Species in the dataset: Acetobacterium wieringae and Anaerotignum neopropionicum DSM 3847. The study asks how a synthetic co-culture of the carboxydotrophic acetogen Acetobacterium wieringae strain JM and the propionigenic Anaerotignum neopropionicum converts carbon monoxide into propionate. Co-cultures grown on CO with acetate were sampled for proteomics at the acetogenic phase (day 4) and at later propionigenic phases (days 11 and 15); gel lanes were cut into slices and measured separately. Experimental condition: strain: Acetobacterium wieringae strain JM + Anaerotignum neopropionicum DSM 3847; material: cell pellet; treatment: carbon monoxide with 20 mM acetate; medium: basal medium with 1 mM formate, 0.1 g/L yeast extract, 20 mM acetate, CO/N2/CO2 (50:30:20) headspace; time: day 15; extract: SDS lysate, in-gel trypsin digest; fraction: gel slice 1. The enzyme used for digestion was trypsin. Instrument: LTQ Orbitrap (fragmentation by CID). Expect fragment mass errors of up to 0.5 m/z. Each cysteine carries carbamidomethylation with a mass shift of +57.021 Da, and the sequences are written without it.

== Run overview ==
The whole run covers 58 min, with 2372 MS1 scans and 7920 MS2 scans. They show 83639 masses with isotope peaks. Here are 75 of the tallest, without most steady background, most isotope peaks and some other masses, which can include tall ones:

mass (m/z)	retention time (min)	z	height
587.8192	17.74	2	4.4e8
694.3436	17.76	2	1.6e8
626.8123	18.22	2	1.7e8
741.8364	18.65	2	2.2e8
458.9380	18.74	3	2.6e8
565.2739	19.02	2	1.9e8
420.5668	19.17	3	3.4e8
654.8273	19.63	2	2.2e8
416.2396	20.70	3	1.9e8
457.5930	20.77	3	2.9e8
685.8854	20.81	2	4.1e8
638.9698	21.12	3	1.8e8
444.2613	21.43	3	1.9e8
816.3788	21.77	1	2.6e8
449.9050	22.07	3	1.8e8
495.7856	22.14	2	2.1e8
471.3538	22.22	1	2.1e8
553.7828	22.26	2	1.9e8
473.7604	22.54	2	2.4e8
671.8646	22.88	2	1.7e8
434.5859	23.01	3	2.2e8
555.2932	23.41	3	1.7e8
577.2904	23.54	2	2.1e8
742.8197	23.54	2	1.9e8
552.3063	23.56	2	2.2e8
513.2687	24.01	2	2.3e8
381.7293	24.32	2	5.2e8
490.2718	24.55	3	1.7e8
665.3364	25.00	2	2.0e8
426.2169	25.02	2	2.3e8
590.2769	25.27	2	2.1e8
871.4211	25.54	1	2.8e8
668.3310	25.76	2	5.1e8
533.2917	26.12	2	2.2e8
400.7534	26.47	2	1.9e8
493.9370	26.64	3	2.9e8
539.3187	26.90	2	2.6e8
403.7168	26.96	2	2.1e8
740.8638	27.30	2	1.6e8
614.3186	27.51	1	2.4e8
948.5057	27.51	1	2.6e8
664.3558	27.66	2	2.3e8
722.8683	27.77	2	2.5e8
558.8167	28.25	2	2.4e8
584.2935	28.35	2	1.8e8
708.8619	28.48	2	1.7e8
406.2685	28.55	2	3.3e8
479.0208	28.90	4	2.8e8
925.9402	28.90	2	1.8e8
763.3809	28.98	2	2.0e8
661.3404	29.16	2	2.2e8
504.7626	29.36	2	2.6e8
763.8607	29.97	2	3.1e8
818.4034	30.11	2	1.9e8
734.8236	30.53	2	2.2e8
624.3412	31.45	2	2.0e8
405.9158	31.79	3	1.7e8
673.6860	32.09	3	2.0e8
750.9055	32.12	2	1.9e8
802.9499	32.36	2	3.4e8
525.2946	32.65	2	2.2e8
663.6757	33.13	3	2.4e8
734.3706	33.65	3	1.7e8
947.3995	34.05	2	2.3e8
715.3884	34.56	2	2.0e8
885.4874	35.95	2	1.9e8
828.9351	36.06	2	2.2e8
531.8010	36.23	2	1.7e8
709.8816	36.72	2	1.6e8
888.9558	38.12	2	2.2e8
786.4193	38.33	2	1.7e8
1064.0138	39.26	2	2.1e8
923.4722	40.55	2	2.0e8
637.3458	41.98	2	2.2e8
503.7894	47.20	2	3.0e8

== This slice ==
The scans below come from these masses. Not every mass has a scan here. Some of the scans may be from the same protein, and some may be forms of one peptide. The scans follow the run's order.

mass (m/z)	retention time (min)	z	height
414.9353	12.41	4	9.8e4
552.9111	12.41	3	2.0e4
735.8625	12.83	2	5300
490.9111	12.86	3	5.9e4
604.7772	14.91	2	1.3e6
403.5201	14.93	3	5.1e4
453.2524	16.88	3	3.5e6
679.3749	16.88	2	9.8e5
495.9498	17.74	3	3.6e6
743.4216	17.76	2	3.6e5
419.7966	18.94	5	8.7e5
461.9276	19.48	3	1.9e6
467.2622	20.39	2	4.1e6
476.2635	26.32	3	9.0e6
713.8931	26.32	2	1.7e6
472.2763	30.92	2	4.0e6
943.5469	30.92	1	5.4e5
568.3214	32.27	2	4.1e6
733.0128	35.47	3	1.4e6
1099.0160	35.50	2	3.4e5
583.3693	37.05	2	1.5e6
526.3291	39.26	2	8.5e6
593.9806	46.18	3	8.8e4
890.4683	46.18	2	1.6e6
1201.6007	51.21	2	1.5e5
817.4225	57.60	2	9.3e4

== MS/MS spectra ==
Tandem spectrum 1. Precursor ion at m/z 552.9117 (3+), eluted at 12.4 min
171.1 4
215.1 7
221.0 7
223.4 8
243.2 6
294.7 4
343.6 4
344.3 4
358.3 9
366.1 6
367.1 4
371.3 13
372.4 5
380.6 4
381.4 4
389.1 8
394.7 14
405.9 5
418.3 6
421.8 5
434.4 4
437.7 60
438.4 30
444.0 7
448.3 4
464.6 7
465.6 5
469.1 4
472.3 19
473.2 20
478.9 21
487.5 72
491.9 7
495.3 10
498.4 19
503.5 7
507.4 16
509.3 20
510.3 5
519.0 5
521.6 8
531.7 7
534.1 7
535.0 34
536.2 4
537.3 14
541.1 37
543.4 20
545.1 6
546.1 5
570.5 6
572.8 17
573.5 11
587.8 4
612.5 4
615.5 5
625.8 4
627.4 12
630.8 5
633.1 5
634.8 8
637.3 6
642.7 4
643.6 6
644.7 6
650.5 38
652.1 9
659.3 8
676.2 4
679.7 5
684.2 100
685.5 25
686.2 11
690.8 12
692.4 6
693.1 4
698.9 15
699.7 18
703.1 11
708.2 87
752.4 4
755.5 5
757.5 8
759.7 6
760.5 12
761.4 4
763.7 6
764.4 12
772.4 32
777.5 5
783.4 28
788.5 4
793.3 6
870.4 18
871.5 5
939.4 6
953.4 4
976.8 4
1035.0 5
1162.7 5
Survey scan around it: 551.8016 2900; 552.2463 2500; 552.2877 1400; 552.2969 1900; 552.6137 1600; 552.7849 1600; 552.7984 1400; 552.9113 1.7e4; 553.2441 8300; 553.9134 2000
Fragment ions:
ion	m/z
y3	498.4
y4	627.4
y5	684.2
y6	783.4
y10++	650.5
y11++	708.2
y12++	772.4
b2	243.2
b3	358.3
b4	495.3
b6	760.5
b7++	437.7
b8++	487.5
y9-H2O++	572.8
y11-H2O++	698.9
a2	215.1
b6 M+1	761.4
Proposed peptide: IEDHQHNVGECYR - 0.99
From: Valine--tRNA ligase (valS, A0A1F2PGV8, Acetobacterium wieringae)

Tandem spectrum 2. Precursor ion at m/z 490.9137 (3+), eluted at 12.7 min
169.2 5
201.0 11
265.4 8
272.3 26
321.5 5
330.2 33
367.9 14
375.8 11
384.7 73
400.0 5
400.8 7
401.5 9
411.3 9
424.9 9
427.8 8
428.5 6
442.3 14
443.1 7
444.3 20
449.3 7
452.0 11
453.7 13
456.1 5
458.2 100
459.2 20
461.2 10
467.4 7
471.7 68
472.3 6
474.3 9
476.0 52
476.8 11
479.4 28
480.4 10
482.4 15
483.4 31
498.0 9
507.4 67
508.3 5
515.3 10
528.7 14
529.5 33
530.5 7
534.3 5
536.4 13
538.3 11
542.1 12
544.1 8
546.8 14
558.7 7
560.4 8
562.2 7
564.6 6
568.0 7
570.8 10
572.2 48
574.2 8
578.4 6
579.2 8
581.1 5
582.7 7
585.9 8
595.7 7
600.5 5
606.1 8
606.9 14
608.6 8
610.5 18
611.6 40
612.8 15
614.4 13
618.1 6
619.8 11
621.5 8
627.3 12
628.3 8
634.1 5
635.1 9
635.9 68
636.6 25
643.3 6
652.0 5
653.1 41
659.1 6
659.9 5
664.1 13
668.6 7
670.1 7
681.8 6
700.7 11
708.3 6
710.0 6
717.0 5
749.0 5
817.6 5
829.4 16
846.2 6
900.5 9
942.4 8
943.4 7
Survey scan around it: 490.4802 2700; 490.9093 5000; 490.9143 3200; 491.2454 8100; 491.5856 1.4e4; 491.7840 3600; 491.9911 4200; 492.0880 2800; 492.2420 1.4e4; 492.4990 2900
Fragment ions:
ion	m/z
y2	272.3
y4	458.2
y5	529.5
y11++	572.2
y12++	635.9
y13++	700.7
b5	515.3
b6	643.3
b8	829.4
b9	942.4
b9++	471.7
b10++	507.4
b12++	600.5
y4 M+1	459.2
y5 M+1	530.5
Proposed peptide: AEQADKGEIAGEPR - 0.99
From: Uncharacterized protein (ACWI_31980, A0A1F2PF46, Acetobacterium wieringae)

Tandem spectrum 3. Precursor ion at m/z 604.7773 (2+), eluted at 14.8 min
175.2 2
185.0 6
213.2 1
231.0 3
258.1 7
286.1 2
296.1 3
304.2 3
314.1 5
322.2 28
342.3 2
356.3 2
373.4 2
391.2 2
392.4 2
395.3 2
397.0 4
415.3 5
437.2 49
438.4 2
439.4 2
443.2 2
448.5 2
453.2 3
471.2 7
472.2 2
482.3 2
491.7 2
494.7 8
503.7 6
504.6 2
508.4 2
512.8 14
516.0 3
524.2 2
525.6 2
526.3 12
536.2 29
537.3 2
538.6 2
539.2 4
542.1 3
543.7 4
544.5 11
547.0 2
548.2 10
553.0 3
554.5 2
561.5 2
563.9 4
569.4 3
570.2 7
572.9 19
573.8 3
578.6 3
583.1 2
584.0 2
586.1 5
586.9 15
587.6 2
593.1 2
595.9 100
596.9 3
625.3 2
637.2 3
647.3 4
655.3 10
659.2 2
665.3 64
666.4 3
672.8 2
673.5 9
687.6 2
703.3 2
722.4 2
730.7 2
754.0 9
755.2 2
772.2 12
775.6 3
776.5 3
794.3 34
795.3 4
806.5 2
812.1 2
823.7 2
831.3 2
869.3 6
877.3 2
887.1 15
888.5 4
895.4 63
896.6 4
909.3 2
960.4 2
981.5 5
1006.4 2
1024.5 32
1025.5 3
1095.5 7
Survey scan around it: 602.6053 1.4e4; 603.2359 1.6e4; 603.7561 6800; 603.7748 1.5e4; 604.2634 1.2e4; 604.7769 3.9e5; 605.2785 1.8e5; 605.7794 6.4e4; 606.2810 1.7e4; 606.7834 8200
Fragment ions:
ion	m/z
y1	175.2
y2	322.2
y3	437.2
y4	536.2
y5	665.3
y6	794.3
y7	895.4
y8	1024.5
y8++	512.8
y9	1095.5
y9++	548.2
b4	415.3
b5	544.5
b6	673.5
y2-H2O	304.2
y5-H2O	647.3
b5-H2O	526.3
b6-H2O	655.3
b8-H2O	869.3
p-H2O++	595.9
y4 M+1	537.3
y5 M+1	666.4
y6 M+1	795.3
y7 M+1	896.6
y8 M+1	1025.5
Proposed peptide: LAETEEVDM(ox)R - 0.99
From: Translation initiation factor IF-2 (infB, A0ABY6HJ70, Acetobacterium wieringae)

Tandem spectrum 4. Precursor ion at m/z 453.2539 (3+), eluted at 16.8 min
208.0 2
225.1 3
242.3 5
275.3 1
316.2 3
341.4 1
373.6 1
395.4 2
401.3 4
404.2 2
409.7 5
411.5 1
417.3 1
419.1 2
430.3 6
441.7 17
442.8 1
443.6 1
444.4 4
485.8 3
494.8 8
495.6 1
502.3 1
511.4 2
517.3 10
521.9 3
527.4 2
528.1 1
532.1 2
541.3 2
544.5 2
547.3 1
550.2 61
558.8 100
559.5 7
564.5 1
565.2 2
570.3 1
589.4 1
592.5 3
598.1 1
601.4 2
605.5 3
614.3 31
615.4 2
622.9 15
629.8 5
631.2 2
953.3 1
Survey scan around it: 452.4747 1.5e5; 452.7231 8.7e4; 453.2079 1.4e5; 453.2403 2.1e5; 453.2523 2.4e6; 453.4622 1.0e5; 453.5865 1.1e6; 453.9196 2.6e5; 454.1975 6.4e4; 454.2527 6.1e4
Fragment ions:
ion	m/z
y5++	316.2
y7++	430.3
y8++	494.8
y9++	558.8
y10++	622.9
b2	242.3
y8-H2O++	485.8
b2-NH3	225.1
y9-H2O++ or y9-NH3++	550.2
Proposed peptide: LQQEIDRVTQK - 0.99
From: Valine--tRNA ligase (valS, A0A1F2PGV8, Acetobacterium wieringae)

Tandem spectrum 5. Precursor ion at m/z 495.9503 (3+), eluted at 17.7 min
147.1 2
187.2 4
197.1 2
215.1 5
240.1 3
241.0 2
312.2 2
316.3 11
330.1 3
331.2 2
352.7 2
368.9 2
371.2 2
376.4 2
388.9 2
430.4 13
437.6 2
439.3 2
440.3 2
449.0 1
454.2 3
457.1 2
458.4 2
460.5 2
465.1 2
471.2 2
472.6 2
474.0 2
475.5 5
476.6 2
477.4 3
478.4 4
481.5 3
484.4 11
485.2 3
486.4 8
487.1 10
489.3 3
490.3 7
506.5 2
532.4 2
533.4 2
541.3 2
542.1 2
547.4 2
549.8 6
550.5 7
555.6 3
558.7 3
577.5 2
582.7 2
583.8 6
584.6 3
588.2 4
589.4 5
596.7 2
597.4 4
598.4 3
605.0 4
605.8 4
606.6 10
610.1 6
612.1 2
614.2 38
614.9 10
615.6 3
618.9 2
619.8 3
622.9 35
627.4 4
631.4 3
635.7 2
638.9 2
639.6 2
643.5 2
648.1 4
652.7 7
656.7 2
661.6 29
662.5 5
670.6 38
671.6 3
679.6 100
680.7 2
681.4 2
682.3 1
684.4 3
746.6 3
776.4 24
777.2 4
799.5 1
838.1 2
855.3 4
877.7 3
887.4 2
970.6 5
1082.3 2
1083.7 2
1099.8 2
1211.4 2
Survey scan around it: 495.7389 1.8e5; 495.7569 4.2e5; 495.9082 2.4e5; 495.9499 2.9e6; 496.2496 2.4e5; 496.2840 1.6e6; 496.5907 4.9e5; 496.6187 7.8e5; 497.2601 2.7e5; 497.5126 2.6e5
Against scan 4, this peptide measures about 128.09 Da heavier. Recurring here: scan 4's y5++, y7++ and y10++.
Fragment ions:
ion	m/z
y1	147.1
y5	631.4
y5++	316.3
y7++	430.4
y10++	622.9
y11++	679.6
b5	627.4
b10++	606.6
b11++	670.6
b11-H2O++	661.6
Proposed peptide: KLQQEIDRVTQK - 0.99
From: Valine--tRNA ligase (valS, A0A1F2PGV8, Acetobacterium wieringae)

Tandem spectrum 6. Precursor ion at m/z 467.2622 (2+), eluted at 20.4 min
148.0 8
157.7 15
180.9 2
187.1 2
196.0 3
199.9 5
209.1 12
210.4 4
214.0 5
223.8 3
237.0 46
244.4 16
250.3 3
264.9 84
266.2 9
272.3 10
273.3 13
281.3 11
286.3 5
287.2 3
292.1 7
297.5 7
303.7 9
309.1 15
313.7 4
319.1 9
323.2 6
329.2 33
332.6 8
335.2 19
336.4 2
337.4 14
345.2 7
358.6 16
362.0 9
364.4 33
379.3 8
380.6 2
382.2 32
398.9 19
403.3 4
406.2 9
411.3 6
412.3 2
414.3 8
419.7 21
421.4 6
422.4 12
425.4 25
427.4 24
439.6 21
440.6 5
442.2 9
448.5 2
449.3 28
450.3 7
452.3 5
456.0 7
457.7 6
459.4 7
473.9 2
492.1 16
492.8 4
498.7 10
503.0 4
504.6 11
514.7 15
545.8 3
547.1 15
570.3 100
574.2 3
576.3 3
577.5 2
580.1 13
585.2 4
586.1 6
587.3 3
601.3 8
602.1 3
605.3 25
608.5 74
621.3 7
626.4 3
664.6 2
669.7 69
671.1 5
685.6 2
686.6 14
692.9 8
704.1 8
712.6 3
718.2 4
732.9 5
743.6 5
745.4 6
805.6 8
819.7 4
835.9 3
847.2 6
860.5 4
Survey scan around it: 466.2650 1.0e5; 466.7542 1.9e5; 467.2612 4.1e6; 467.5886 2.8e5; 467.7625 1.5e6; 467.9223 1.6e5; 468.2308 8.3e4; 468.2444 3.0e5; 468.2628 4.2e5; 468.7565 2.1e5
Fragment ions:
ion	m/z
y3	329.2
y4	442.2
y6	570.3
y7	669.7
y7++	335.2
b2	264.9
b3	364.4
b5	492.1
b6	605.3
a2	237.0
Proposed peptide: TYVGAIPGR - 0.90
From: Lon protease (lon1_2, A0A1F2PIH4, Acetobacterium wieringae)

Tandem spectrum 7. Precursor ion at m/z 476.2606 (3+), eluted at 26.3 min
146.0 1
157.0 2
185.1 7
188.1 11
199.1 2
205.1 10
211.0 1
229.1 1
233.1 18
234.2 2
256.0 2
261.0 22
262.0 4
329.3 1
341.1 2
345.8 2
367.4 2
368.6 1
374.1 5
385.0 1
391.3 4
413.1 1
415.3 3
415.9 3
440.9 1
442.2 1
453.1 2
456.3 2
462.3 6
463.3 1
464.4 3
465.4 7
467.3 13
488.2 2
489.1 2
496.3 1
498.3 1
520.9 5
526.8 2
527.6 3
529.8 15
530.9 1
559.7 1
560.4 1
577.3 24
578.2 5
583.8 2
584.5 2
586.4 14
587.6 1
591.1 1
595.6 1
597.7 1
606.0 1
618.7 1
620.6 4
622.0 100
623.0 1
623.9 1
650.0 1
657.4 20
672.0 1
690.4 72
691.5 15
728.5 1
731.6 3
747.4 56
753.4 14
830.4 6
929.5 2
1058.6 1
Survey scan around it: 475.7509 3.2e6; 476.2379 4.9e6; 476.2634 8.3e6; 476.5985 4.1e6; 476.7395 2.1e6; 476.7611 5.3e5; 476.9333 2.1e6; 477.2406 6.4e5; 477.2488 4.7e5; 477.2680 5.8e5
Fragment ions:
ion	m/z
y7	830.4
y7++	415.9
y8	929.5
y8++	465.4
y9++	529.8
y10++	586.4
y10+++	391.3
y11++	622.0
y12++	657.4
b2	185.1
b3	256.0
y8-H2O++	456.3
y9-H2O++	520.9
y10-H2O++	577.3
Proposed peptide: LAALEVPDEVKDK - 0.90
From: Lon protease (lon1_2, A0A1F2PIH4, Acetobacterium wieringae)

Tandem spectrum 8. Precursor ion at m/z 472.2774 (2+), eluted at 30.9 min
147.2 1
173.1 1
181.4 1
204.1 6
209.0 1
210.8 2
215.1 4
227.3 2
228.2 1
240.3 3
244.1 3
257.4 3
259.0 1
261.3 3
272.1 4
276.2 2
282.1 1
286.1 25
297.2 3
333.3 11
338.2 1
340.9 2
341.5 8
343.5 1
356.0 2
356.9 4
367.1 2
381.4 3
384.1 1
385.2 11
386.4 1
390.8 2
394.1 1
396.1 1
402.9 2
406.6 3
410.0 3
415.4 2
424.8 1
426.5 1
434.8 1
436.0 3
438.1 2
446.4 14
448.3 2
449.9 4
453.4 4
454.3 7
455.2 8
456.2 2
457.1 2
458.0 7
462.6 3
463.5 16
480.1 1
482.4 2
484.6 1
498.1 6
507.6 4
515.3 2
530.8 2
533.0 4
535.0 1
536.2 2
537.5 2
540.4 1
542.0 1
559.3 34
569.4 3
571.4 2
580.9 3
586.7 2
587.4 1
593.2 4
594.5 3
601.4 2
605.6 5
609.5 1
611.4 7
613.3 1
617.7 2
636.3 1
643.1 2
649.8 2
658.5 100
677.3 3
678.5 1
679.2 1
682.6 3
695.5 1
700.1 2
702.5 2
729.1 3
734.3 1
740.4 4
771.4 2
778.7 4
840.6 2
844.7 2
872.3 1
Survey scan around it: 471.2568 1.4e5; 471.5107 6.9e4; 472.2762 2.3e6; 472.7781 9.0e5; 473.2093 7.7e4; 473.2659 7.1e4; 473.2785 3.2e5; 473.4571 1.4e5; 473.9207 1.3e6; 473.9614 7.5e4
Fragment ions:
ion	m/z
y2	204.1
y3	333.3
y4	446.4
y5	559.3
y6	658.5
b3	286.1
b4	385.2
b6	611.4
b7	740.4
p-H2O++	463.5
b4 M+1	386.4
Proposed peptide: DGIVILEGK - 0.99
From: Translation initiation factor IF-2 (infB, A0ABY6HJ70, Acetobacterium wieringae)

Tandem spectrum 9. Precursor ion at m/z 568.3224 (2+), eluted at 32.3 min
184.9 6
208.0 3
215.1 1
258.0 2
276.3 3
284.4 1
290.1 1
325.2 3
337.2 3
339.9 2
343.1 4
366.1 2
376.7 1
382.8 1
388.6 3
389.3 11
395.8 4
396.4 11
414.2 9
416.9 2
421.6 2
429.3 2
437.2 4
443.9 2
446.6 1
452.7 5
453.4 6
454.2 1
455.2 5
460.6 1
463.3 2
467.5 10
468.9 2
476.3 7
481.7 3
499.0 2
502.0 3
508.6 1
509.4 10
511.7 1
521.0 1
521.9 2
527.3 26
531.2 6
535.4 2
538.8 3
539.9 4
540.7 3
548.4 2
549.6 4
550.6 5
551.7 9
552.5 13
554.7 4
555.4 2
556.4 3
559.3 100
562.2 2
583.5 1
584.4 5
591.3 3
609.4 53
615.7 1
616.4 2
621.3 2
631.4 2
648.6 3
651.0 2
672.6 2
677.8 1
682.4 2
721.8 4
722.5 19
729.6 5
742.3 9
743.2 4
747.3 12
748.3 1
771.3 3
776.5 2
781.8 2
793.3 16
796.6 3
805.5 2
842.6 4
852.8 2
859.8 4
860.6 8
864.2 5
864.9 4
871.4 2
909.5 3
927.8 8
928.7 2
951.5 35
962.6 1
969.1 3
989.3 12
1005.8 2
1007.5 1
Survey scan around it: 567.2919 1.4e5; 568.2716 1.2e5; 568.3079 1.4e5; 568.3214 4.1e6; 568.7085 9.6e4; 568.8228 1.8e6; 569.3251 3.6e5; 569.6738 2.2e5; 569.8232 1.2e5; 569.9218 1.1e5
Fragment ions:
ion	m/z
y2	276.3
y3	389.3
y4	552.5
y5	609.4
y6	722.5
y7	793.3
y9	951.5
b4	343.1
b5	414.2
b6	527.3
b7	584.4
b8	747.3
b9	860.6
b10	989.3
y5-H2O	591.3
y7-NH3	776.5
y9-H2O++	467.5
b4-H2O	325.2
b5-H2O	396.4
b6-H2O	509.4
p-H2O++	559.3
b8 M+1	748.3
Proposed peptide: ALSAALGYIEK - 0.99
From: Protein RecA (recA, A0A136WDS1, Anaerotignum neopropionicum)

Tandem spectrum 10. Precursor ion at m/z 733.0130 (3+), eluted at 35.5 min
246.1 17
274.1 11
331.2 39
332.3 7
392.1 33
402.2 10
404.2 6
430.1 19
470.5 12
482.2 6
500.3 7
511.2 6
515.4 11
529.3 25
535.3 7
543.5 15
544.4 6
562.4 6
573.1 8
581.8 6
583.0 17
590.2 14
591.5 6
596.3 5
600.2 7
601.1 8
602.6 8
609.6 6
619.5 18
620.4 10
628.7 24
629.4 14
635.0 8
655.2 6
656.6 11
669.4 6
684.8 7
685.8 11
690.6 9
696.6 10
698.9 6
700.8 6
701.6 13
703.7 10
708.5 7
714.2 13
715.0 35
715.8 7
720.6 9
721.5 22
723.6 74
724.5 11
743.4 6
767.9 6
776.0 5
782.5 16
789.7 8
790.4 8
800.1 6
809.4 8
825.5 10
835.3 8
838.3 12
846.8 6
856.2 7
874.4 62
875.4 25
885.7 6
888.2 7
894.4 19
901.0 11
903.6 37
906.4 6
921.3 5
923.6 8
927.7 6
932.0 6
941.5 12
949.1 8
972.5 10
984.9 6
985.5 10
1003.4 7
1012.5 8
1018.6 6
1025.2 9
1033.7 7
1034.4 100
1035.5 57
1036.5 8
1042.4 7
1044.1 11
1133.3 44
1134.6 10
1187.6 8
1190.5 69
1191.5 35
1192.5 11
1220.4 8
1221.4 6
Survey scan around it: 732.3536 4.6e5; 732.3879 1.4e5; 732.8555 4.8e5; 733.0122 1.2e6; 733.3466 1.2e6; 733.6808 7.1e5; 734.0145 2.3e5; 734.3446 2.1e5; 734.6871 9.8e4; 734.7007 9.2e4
Fragment ions:
ion	m/z
y3	392.1
y6	782.5
y10++	628.7
y11++	685.8
y13++	800.1
y17++	1034.4
b4	470.5
b6	714.2
b8	941.5
b11++	635.0
b12++	708.5
b15++	903.6
b16++	932.0
b7-H2O	809.4
b15-H2O++	894.4
y5 or y15+++	619.5
Proposed peptide: EVIKEDINPDDFYNIGCR - 0.99
From: Lon protease (lon1_2, A0A1F2PIH4, Acetobacterium wieringae)

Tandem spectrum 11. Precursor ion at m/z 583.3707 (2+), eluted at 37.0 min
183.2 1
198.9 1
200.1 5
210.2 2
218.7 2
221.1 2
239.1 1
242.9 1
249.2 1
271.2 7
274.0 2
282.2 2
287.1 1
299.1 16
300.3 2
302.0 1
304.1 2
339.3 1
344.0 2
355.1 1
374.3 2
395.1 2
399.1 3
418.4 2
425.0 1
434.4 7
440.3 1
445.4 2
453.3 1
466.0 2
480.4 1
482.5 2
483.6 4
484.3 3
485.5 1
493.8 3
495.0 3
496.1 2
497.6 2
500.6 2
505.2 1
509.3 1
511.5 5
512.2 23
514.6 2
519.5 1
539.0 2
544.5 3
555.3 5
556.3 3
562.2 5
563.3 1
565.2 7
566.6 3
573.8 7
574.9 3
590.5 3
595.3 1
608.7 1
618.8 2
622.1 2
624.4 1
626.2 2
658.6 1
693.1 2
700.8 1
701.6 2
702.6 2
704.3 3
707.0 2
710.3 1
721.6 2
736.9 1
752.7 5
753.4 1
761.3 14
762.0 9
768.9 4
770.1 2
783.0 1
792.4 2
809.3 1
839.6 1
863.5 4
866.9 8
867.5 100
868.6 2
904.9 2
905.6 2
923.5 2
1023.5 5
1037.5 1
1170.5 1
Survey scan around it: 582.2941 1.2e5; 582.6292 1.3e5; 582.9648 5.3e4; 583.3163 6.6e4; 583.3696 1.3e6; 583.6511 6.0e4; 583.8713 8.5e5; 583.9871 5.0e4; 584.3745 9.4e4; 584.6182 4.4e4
Fragment ions:
ion	m/z
y4	445.4
y5	544.5
y8	867.5
y8++	434.4
y10++	512.2
b3	200.1
b4	299.1
b8	721.6
b9	792.4
a4	271.2
y8 M+1	868.6
Proposed peptide: AAGVPILVAINK - 0.99
From: Translation initiation factor IF-2 (infB, A0ABY6HJ70, Acetobacterium wieringae)

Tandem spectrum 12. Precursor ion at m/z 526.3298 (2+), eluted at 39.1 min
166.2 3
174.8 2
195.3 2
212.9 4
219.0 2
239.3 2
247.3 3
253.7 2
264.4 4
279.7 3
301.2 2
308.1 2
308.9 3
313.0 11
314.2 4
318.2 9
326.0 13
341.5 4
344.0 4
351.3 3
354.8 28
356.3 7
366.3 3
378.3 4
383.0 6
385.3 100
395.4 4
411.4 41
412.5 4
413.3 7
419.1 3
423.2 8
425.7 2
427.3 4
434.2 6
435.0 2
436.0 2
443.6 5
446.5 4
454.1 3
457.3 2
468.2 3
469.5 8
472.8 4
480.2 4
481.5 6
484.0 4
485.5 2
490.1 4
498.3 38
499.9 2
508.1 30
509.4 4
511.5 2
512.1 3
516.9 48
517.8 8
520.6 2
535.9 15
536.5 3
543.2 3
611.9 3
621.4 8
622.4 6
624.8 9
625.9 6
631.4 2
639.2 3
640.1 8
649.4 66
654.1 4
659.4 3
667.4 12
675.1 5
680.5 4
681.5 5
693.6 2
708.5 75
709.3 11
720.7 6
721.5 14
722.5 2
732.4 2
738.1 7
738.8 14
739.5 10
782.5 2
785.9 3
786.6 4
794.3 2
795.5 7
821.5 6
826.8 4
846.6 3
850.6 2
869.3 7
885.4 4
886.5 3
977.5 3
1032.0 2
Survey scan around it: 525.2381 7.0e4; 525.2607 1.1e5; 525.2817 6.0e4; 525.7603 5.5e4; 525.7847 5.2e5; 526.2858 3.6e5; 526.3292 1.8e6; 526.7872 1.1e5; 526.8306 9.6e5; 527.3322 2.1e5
Fragment ions:
ion	m/z
y3	385.3
y4	498.3
y6	708.5
y6++	354.8
y7	821.5
y7++	411.4
b6	667.4
b3-H2O	326.0
b4-H2O	423.2
b6-H2O	649.4
p-H2O++	516.9
Proposed peptide: ETLPLIPLR - 0.98
From: Lon protease (lon1_2, A0A1F2PIH4, Acetobacterium wieringae)

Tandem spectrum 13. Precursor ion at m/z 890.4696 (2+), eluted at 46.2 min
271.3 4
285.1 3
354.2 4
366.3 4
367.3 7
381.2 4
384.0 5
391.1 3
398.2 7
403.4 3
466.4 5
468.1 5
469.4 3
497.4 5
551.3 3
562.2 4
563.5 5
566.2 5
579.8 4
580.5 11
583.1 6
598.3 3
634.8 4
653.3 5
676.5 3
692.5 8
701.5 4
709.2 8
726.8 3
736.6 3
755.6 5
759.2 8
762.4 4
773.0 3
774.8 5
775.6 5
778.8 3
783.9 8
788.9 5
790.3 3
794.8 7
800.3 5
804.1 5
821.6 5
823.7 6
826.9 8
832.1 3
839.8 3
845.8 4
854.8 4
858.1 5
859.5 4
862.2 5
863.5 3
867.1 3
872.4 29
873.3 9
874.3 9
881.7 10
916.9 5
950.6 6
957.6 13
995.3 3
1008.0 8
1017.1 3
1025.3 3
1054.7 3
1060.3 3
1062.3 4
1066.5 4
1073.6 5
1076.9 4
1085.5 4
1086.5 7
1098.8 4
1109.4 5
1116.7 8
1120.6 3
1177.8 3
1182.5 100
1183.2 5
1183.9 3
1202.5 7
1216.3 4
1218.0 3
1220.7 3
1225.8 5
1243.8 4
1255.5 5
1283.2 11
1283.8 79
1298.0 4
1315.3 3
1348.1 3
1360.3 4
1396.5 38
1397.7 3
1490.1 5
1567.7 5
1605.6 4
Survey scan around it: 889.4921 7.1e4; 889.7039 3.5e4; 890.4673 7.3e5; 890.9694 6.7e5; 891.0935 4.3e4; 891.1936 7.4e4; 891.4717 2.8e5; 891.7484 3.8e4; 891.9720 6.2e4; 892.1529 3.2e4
Fragment ions:
ion	m/z
y3	403.4
y7	957.6
y10	1182.5
y11	1283.8
y12	1396.5
y14++	783.9
b3	271.3
b5	497.4
b9	823.7
b4-H2O	366.3
b4-NH3	367.3
b6-H2O	580.5
a5	469.4
p-H2O++	881.7
y12 M+1	1397.7
Proposed peptide: VNGIITPGAYLDYLDR - 0.99
From: Uncharacterized protein (ACWI_31980, A0A1F2PF46, Acetobacterium wieringae)

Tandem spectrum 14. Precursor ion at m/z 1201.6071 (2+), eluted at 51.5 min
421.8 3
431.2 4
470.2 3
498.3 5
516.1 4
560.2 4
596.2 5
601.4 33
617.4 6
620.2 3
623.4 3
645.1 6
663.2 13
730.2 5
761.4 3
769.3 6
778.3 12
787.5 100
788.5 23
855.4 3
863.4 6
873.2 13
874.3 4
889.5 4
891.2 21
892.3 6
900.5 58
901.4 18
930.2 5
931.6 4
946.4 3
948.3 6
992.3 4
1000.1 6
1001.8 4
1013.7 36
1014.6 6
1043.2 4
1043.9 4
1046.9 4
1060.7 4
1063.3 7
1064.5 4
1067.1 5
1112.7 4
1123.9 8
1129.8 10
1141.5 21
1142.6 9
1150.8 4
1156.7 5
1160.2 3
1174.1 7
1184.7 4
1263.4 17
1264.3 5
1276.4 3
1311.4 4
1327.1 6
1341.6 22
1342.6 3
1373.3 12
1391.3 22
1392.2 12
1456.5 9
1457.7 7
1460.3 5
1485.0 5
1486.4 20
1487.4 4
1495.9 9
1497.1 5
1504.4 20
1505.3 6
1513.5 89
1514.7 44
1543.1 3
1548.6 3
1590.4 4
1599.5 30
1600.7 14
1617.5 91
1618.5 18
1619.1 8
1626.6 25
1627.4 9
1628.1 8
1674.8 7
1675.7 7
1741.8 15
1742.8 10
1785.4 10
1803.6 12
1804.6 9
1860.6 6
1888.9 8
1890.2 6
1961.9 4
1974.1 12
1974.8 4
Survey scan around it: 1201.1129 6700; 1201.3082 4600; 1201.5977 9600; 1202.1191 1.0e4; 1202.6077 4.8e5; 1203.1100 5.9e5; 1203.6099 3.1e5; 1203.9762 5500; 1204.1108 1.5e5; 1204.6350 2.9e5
Fragment ions: no ion series assigned
Proposed peptide: unknown

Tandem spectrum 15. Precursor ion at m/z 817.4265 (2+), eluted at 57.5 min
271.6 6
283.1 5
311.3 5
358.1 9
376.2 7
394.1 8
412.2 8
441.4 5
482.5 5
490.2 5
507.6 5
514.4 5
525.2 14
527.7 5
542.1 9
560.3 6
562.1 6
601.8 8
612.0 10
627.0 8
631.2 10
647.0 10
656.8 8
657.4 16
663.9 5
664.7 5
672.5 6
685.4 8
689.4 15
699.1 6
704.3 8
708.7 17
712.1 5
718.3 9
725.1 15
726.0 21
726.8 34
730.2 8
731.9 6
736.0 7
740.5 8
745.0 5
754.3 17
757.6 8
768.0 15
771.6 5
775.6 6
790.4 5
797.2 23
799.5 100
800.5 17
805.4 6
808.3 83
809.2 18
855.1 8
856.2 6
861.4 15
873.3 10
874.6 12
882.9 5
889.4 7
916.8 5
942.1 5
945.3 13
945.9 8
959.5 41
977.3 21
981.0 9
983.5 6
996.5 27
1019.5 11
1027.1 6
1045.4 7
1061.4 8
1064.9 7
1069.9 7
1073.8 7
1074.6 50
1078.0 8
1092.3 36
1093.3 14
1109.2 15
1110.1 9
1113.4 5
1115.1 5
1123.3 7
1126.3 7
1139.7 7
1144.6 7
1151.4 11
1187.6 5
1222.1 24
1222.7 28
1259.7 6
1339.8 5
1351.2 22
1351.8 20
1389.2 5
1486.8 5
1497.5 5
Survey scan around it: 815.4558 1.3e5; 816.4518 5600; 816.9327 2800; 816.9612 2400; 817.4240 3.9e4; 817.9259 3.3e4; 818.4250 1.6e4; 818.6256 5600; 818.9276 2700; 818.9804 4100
Fragment ions:
ion	m/z
y2	283.1
y8	977.3
y9	1092.3
b6	542.1
b7	657.4
b8	754.3
b10	996.5
b12	1222.7
b13	1351.8
y3-H2O	394.1
y10-H2O	1187.6
y4 or b6-NH3	525.2
p-H2O++	808.3
y9 M+1	1093.3
Proposed peptide: SLGNGIDPLELIETY - 0.90
From: Valine--tRNA ligase (valS, A0A1F2PGV8, Acetobacterium wieringae)

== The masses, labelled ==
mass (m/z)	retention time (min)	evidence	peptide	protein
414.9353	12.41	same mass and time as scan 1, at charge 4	IEDHQHNVGECYR	valS
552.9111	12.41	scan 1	IEDHQHNVGECYR	valS
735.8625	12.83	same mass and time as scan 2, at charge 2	AEQADKGEIAGEPR	Uncharacterized protein (A0A1F2PF46)
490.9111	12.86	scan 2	AEQADKGEIAGEPR	Uncharacterized protein (A0A1F2PF46)
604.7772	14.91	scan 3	LAETEEVDM(ox)R	infB
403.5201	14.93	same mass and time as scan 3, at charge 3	LAETEEVDM(ox)R	infB
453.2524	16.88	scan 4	LQQEIDRVTQK	valS
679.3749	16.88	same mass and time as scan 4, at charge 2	LQQEIDRVTQK	valS
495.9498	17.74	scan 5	KLQQEIDRVTQK	valS
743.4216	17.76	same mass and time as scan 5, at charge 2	KLQQEIDRVTQK	valS
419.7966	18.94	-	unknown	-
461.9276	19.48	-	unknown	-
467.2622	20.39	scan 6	TYVGAIPGR	Lon protease (A0A1F2PIH4)
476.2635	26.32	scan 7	LAALEVPDEVKDK	Lon protease (A0A1F2PIH4)
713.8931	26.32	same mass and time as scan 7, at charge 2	LAALEVPDEVKDK	Lon protease (A0A1F2PIH4)
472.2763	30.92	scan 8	DGIVILEGK	infB
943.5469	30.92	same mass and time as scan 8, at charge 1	DGIVILEGK	infB
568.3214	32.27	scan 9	ALSAALGYIEK	recA
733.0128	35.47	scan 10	EVIKEDINPDDFYNIGCR	Lon protease (A0A1F2PIH4)
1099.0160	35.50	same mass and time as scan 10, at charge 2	EVIKEDINPDDFYNIGCR	Lon protease (A0A1F2PIH4)
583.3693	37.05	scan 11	AAGVPILVAINK	infB
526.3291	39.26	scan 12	ETLPLIPLR	Lon protease (A0A1F2PIH4)
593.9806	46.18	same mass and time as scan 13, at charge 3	VNGIITPGAYLDYLDR	Uncharacterized protein (A0A1F2PF46)
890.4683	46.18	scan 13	VNGIITPGAYLDYLDR	Uncharacterized protein (A0A1F2PF46)
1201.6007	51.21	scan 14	unknown	-
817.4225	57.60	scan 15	SLGNGIDPLELIETY	valS

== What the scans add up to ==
- Scans 1, 4, 5 and 15: 4 peptides of Valine--tRNA ligase (valS, A0A1F2PGV8, Acetobacterium wieringae). These scans cover residues 337-349, 530-544 and 830-841 of its 882 residues.
- Scans 2 and 13: 2 peptides of Uncharacterized protein (ACWI_31980, A0A1F2PF46, Acetobacterium wieringae). These scans cover residues 330-343 and 397-412 of its 443 residues.
- Scans 3, 8 and 11: 3 peptides of Translation initiation factor IF-2 (infB, A0ABY6HJ70, Acetobacterium wieringae). These scans cover residues 337-348, 605-614 and 681-689 of its 735 residues.
- Scans 6, 7, 10 and 12: 4 peptides of Lon protease (lon1_2, A0A1F2PIH4, Acetobacterium wieringae). These scans cover residues 29-37, 77-94, 277-289 and 416-424 of its 794 residues.